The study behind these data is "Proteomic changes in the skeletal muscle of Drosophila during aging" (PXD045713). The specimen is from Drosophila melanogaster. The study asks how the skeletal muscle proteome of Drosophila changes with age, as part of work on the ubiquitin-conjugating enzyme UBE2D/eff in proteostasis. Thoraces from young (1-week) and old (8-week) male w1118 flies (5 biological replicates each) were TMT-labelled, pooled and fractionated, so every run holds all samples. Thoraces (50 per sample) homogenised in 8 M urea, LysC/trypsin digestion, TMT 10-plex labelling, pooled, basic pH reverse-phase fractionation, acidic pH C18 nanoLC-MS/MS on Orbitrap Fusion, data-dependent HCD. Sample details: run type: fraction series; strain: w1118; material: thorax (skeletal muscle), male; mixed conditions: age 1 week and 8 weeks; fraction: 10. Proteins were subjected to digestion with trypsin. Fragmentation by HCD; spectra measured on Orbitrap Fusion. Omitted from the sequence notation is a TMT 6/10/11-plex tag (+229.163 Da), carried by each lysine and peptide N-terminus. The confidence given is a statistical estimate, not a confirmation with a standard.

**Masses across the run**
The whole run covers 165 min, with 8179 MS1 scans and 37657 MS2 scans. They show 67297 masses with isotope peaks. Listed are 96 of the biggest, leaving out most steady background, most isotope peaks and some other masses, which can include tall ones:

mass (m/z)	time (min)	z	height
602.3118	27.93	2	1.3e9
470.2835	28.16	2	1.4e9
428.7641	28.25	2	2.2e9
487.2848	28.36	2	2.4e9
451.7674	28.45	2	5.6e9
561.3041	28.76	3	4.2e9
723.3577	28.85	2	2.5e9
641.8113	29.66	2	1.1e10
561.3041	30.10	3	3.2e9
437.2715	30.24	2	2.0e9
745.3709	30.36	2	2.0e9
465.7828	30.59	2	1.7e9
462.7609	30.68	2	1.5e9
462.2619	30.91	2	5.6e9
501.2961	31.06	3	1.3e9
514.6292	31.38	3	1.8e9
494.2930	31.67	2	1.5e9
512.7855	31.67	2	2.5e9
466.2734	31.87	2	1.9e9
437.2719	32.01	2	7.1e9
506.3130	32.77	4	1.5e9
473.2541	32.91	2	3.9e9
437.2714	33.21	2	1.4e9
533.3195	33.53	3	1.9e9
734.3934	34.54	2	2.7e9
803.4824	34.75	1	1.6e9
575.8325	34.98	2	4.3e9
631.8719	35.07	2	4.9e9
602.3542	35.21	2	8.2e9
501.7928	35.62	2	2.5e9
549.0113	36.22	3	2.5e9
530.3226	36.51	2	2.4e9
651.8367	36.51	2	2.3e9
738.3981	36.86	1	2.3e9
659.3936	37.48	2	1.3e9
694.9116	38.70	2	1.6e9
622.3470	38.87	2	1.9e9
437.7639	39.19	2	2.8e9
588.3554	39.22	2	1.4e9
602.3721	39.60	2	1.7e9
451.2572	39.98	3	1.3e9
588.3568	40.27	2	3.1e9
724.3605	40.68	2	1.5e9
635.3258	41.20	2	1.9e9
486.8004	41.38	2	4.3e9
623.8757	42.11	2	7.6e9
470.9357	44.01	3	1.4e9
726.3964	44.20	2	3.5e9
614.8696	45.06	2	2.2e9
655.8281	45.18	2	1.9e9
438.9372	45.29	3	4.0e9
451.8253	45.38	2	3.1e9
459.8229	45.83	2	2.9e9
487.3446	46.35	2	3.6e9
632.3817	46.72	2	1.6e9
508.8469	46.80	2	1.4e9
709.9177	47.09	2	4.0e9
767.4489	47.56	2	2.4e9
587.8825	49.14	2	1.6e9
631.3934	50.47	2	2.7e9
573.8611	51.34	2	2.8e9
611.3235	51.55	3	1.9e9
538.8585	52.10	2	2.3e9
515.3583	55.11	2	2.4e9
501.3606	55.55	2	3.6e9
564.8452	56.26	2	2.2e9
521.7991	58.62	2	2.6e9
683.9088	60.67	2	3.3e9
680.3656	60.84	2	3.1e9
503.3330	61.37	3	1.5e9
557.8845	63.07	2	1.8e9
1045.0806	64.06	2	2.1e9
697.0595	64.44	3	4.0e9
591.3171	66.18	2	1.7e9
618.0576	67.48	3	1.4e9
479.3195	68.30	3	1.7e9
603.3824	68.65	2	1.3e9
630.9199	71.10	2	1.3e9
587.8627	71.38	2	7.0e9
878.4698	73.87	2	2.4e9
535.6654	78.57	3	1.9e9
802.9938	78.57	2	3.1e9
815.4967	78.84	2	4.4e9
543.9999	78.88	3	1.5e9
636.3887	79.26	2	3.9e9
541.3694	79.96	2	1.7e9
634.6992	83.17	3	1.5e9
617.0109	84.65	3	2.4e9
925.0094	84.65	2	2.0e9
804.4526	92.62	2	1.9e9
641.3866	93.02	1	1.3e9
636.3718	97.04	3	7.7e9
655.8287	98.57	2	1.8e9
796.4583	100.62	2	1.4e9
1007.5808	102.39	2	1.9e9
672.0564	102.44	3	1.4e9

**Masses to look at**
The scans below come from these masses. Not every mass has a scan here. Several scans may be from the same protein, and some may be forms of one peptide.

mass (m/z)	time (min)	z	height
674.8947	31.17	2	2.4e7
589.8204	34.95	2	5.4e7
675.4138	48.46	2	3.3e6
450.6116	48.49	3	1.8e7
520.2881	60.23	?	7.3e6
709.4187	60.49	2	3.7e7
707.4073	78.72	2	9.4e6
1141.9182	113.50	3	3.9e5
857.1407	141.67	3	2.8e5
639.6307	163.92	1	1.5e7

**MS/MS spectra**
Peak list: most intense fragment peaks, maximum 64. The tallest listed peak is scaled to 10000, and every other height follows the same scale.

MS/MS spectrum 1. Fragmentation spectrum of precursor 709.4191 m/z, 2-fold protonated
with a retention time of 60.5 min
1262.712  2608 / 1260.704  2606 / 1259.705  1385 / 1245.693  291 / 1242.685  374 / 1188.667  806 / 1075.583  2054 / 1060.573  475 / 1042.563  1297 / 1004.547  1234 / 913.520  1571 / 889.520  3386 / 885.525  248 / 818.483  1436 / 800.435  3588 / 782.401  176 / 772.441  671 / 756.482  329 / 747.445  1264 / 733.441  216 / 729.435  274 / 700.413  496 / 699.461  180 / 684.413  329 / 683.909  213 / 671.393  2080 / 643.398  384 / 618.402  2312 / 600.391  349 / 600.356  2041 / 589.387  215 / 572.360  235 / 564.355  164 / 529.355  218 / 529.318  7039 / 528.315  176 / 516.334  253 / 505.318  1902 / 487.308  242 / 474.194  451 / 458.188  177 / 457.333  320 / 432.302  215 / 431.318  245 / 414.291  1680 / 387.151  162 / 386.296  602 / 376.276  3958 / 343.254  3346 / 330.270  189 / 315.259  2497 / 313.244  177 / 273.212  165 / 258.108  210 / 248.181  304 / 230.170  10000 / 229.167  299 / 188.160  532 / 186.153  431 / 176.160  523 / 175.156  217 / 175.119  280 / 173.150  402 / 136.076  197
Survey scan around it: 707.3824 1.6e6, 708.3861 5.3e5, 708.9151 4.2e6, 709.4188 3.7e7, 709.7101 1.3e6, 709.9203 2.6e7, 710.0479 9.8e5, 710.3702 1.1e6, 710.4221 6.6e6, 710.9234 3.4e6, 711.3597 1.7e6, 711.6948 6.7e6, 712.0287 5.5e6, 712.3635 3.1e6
Fragment annotation: 230.170 [intact tag], 258.108 [int ADA], 315.259 [a1], 343.254 [b1], 376.276 [y1], 386.296 [a2], 387.151 [int DAAE], 414.291 [b2], 487.308 [y2-H2O], 505.318 [y2], 529.318 [b3], 572.360 [a4], 600.356 [b4], 600.391 [y3-H2O], 618.402 [y3], 643.398 [a5], 671.393 [b5], 700.413 [precursor-H2O 2+], 729.435 [y4-H2O], 747.445 [y4], 772.441 [a6], 800.435 [b6], 818.483 [y5], 885.525 [a7], 889.520 [y6], 913.520 [b7], 1004.547 [y7], 1042.563 [b8], 1075.583 [y8]
Leading candidate: LADAAELEK
ID confidence: firm
From: Anoctamin (Axs, O97132)

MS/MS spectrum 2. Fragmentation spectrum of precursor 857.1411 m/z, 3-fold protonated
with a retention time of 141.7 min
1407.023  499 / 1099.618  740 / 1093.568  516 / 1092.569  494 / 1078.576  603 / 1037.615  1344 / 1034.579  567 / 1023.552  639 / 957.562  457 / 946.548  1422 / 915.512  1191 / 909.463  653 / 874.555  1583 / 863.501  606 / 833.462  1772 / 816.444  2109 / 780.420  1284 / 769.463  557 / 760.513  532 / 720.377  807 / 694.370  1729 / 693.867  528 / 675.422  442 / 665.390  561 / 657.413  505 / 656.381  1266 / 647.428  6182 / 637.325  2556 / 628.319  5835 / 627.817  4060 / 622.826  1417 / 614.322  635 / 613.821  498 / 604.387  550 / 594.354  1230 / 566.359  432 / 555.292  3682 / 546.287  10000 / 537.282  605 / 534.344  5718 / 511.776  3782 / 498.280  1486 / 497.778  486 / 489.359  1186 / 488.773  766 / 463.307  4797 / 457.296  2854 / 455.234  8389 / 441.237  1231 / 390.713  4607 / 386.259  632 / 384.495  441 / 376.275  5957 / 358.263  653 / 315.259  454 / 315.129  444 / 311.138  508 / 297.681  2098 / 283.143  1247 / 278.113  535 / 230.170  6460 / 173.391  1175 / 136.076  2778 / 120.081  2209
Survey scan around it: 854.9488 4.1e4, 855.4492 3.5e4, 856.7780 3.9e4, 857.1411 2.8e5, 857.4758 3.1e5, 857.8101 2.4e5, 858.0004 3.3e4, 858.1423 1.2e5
Fragment annotation: 120.081 [F immonium], 136.076 [Y immonium], 230.170 [intact tag], 278.113 [int YN], 283.143 [int FY-CO], 297.681 [b4 2+], 311.138 [int FY], 358.263 [a2], 376.275 [y1], 386.259 [b2], 390.713 [b6 2+], 455.234 [b7 2+], 457.296 [b3], 463.307 [y2], 511.776 [b8 2+], 534.344 [y3], 546.287 [b9-H2O 2+], 555.292 [b9 2+], 566.359 [a4], 594.354 [b4], 627.817 [b10-H2O 2+], 628.319 [b10-H2O 2+ M+1], 647.428 [y4], 665.390 [b5], 760.513 [y5], 780.420 [b6], 874.555 [y6], 909.463 [b7], 1037.615 [y7], 1092.569 [y17 2+]
Leading candidate: GVAHADELSYLFYNIIASK
ID confidence: firm
From: carboxylesterase (alpha-Est2, Q961N0)

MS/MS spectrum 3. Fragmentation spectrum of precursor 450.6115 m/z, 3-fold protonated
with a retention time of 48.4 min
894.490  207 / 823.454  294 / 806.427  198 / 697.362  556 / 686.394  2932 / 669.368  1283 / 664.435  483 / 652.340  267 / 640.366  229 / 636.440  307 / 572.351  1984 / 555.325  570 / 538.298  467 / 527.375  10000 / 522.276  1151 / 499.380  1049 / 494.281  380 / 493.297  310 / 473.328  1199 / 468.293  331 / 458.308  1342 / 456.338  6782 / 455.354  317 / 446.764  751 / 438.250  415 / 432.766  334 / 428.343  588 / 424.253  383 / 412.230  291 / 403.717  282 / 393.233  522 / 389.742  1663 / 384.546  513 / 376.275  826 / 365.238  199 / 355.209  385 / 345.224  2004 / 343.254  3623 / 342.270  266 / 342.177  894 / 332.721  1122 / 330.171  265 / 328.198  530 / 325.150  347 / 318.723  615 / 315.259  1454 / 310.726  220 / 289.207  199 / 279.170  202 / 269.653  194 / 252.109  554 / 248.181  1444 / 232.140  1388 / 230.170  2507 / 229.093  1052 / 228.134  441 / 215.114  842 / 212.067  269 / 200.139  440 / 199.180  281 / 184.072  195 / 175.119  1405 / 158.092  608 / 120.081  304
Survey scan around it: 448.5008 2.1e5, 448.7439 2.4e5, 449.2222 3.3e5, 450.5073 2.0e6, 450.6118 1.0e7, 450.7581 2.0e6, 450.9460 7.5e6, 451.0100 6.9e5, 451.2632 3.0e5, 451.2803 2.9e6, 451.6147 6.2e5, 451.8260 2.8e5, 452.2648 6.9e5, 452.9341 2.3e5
Fragment annotation: 158.092 [y1-NH3], 175.119 [y1], 200.139 [int NL-CO], 215.114 [y2-NH3], 228.134 [int NL], 229.093 [int NN], 230.170 [intact tag], 232.140 [y2], 252.109 [int HN], 315.259 [a1], 328.198 [y3-NH3], 332.721 [b4 2+], 342.177 [int NNL], 343.254 [b1], 345.224 [y3], 389.742 [b5 2+], 403.717 [y7-NH3 2+], 412.230 [y7 2+], 428.343 [a2], 438.250 [b6-NH3 2+], 446.764 [b6 2+], 456.338 [b2], 458.308 [y4], 499.380 [a3], 527.375 [b3], 555.325 [y5-NH3], 572.351 [y5], 636.440 [a4], 664.435 [b4], 669.368 [y6-NH3], 686.394 [y6], 806.427 [y7-NH3], 823.454 [y7], 894.490 [y8]
Leading candidate: ILAHNNLIGR
ID confidence: firm
From: IGF-II mRNA-binding protein, isoform L (Imp, M9NF14)

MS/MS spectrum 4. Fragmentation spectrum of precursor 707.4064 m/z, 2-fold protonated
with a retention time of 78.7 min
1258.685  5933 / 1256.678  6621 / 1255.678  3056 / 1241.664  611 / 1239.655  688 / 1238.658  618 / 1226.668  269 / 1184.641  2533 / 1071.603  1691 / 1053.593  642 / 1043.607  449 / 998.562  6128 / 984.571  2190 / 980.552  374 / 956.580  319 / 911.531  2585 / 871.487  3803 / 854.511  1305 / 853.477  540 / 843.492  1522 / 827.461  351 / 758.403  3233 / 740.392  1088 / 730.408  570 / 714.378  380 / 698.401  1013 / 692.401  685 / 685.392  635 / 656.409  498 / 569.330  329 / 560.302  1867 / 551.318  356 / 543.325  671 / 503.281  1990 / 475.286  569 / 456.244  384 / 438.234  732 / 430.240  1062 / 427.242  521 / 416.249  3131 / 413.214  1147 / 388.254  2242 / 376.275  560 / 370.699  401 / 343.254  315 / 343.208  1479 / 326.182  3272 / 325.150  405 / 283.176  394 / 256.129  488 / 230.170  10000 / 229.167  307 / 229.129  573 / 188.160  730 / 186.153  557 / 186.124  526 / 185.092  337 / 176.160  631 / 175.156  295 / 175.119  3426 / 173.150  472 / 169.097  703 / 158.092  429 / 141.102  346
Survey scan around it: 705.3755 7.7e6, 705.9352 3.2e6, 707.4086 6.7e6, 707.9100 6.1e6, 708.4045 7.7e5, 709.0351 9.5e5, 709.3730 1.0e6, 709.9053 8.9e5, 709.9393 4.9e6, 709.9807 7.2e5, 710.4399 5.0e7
Fragment annotation: 141.102 [int PA-CO], 158.092 [y1-NH3], 169.097 [int PA], 175.119 [y1], 185.092 [int SP], 229.129 [y2-NH3], 230.170 [intact tag], 256.129 [int GPT], 326.182 [y3-NH3], 343.208 [y3], 388.254 [a1], 413.214 [y4-NH3], 416.249 [b1], 430.240 [y4], 475.286 [a2], 503.281 [b2], 543.325 [y5], 560.302 [b3], 656.409 [y6], 698.401 [precursor-H2O 2+], 730.408 [a5], 740.392 [b5-H2O], 758.403 [b5], 843.492 [a6], 853.477 [b6-H2O], 854.511 [y8], 871.487 [b6], 911.531 [y9], 956.580 [a7], 980.552 [y10-H2O], 984.571 [b7], 998.562 [y10], 1043.607 [a8], 1053.593 [b8-H2O], 1071.603 [b8]
Leading candidate: WSGPTLLSPAR
ID confidence: firm
From: SD07787p (Mipep, Q8T8Q1)

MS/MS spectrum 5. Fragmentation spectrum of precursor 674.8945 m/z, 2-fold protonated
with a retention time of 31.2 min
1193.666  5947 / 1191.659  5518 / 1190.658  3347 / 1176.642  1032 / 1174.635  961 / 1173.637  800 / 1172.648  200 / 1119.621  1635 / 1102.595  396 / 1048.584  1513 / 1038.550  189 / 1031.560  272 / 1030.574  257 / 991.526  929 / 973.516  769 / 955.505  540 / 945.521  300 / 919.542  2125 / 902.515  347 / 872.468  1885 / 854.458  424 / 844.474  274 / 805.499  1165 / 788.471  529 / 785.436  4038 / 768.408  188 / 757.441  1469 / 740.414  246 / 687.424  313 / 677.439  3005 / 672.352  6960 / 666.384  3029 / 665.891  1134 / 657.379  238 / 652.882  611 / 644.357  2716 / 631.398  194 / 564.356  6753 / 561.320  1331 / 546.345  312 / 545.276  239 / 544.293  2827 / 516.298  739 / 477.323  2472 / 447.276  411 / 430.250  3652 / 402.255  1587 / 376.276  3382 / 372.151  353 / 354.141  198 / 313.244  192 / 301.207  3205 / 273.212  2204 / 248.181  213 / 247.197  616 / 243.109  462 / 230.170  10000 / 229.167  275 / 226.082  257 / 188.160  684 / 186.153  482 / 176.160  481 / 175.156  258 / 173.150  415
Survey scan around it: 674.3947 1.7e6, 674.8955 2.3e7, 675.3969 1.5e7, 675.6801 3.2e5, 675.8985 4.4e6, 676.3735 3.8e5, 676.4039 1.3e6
Fragment annotation: 230.170 [intact tag], 243.109 [int NQ], 273.212 [a1], 301.207 [b1], 354.141 [int ENQ-H2O], 372.151 [int ENQ], 376.276 [y1], 402.255 [a2], 430.250 [b2], 477.323 [y2], 516.298 [a3], 544.293 [b3], 546.345 [y3-H2O], 564.356 [y3], 644.357 [a4], 665.891 [precursor-H2O 2+], 666.384 [precursor-NH3 2+], 672.352 [b4], 677.439 [y4], 757.441 [a5], 768.408 [b5-NH3], 785.436 [b5], 788.471 [y5-NH3], 805.499 [y5], 844.474 [a6], 854.458 [b6-H2O], 872.468 [b6], 902.515 [y6-NH3], 919.542 [y6], 945.521 [a7], 955.505 [b7-H2O], 973.516 [b7], 1030.574 [y7-H2O], 1031.560 [y7-NH3], 1048.584 [y7]
Leading candidate: AENQISTK
ID confidence: firm
From: IGF-II mRNA-binding protein, isoform L (Imp, M9NF14)

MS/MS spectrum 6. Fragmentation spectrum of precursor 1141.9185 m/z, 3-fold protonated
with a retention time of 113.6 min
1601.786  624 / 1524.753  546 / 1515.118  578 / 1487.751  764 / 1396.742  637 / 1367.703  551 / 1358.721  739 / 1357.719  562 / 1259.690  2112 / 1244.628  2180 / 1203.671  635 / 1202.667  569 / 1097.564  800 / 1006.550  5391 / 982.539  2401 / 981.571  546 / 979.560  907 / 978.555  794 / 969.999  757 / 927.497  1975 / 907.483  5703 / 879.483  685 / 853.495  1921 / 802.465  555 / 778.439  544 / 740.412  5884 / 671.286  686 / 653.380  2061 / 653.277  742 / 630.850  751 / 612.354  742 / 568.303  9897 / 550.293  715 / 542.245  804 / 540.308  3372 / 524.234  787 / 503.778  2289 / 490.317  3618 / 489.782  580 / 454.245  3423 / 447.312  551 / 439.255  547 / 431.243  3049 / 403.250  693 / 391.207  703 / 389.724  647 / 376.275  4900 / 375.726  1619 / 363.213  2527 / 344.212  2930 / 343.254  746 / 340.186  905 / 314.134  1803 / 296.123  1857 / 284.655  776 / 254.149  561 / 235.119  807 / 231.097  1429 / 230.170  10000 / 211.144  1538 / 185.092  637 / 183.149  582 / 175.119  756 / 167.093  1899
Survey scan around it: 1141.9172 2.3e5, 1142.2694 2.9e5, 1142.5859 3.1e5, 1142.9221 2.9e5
Fragment annotation: 183.149 [int PI-CO], 185.092 [int PS], 211.144 [int PI], 230.170 [intact tag], 235.119 [int HP], 254.149 [int PVG], 284.655 [b3 2+], 296.123 [int PSE-H2O], 314.134 [int PSE], 340.186 [int PIE], 344.212 [b1], 376.275 [y1], 389.724 [b5 2+], 391.207 [int PVGH], 403.250 [a2], 431.243 [b2], 439.255 [int PIEV], 454.245 [b6 2+], 490.317 [y2], 503.778 [b7 2+], 540.308 [a3], 542.245 [int PSEID], 550.293 [b3-H2O], 568.303 [b3], 653.380 [y3], 671.286 [int PSEIDE], 740.412 [y4], 778.439 [b5], 853.495 [y5], 879.483 [a6], 907.483 [b6], 978.555 [a7], 979.560 [a7 M+1], 982.539 [y6], 1006.550 [b7], 1097.564 [y7], 1202.667 [b9], 1203.671 [b9 M+1], 1244.628 [y8], 1259.690 [b10], 1357.719 [y9], 1358.721 [y9 M+1], 1396.742 [b11], 1524.753 [b25 2+], 1601.786 [y11]
Leading candidate: NSHPIEVPVGHPSEIDEIFDEISYNK
ID confidence: firm
From: Puromycin-sensitive aminopeptidase (Psa-RC, E8NH92)

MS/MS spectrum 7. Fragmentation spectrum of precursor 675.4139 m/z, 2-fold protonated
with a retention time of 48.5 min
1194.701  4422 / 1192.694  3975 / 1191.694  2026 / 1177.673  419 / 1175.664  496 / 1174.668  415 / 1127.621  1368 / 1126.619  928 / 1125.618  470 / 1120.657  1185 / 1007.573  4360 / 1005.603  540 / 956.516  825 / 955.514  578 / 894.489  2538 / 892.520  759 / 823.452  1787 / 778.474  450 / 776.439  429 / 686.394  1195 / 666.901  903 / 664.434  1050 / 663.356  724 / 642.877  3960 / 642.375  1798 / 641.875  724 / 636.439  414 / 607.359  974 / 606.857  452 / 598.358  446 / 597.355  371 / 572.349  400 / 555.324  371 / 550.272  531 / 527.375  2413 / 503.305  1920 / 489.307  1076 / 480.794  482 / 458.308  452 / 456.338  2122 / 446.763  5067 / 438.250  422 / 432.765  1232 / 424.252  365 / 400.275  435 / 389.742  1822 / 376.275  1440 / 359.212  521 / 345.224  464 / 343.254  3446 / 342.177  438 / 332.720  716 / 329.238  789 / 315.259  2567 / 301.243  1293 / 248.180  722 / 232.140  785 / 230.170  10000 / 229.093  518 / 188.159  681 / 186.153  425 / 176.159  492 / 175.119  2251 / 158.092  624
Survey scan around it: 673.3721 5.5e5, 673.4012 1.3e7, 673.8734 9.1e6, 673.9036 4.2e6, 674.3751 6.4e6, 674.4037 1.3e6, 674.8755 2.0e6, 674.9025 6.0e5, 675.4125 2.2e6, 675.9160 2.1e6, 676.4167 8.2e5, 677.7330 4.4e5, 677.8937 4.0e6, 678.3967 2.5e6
Same neutral mass as scan 3, at another charge and at about the same time. The peaks in common include that scan's y1, y2, y3, y4, y5, y6, y7 and y8.
Fragment annotation: 158.092 [y1-NH3], 175.119 [y1], 229.093 [int NN], 230.170 [intact tag], 232.140 [y2], 315.259 [a1], 342.177 [int NNL], 343.254 [b1], 345.224 [y3], 389.742 [b5 2+], 438.250 [b6-NH3 2+], 446.763 [b6 2+], 456.338 [b2], 458.308 [y4], 503.305 [b7 2+], 527.375 [b3], 555.324 [y5-NH3], 572.349 [y5], 636.439 [a4], 664.434 [b4], 666.901 [precursor-NH3 2+], 686.394 [y6], 778.474 [b5], 823.452 [y7], 892.520 [b6], 894.489 [y8], 1005.603 [b7], 1007.573 [y9]
Leading candidate: ILAHNNLIGR
ID confidence: firm
From: IGF-II mRNA-binding protein, isoform L (Imp, M9NF14)

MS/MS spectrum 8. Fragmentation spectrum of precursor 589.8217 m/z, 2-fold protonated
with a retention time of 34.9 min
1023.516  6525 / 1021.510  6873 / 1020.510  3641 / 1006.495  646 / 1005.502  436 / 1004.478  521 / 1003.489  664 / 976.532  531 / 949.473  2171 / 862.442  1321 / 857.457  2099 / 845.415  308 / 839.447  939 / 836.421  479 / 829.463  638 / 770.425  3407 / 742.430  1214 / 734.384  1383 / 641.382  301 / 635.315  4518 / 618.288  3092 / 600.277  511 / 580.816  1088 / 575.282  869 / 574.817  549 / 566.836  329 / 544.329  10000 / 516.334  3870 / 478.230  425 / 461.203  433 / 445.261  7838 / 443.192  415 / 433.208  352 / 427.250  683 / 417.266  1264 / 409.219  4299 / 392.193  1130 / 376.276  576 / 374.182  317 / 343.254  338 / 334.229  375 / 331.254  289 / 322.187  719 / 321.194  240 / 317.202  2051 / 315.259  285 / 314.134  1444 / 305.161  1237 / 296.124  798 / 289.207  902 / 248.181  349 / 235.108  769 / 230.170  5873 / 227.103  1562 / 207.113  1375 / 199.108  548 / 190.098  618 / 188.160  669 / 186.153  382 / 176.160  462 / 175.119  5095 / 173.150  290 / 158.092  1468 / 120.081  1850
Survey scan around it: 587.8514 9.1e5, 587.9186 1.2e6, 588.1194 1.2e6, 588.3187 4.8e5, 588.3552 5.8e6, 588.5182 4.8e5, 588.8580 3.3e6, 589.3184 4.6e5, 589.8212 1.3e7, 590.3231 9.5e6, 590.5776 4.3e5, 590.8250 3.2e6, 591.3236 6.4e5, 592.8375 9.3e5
Fragment annotation: 120.081 [F immonium], 158.092 [y1-NH3], 175.119 [y1], 199.108 [int PE-CO], 207.113 [int SF-CO], 227.103 [int PE], 230.170 [intact tag], 235.108 [int SF], 289.207 [a1], 296.124 [int PES-H2O], 305.161 [y2-NH3], 314.134 [int PES], 317.202 [b1], 322.187 [y2], 392.193 [y3-NH3], 409.219 [y3], 417.266 [a2], 427.250 [b2-H2O], 445.261 [b2], 461.203 [int PESF], 516.334 [a3], 544.329 [b3], 580.816 [precursor-H2O 2+], 618.288 [y5-NH3], 635.315 [y5], 641.382 [b4], 734.384 [y6], 742.430 [a5], 770.425 [b5], 829.463 [a6], 839.447 [b6-H2O], 845.415 [y7-NH3], 857.457 [b6], 862.442 [y7]
Leading candidate: SQVPESFR
ID confidence: firm
From: SD07787p (Mipep, Q8T8Q1)

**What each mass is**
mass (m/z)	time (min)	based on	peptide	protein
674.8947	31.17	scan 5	AENQISTK	Imp
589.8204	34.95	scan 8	SQVPESFR	Mipep
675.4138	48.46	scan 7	ILAHNNLIGR	Imp
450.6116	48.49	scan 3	ILAHNNLIGR	Imp
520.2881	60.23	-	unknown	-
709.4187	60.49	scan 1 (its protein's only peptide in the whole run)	LADAAELEK	Axs (rests on one peptide)
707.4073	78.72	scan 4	WSGPTLLSPAR	Mipep
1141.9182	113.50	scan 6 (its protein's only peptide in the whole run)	NSHPIEVPVGHPSEIDEIFDEISYNK	Psa-RC (rests on one peptide)
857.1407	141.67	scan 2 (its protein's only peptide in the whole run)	GVAHADELSYLFYNIIASK	alpha-Est2 (rests on one peptide)
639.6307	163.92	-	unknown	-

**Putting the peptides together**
- Scans 3, 5 and 7: 2 peptides of IGF-II mRNA-binding protein, isoform L (Imp, M9NF14). These scans cover residues 234-243 and 292-299 of its 638 residues.
- Scans 4 and 8: 2 peptides of SD07787p (Mipep, Q8T8Q1). These scans cover residues 213-220 and 461-471 of its 699 residues.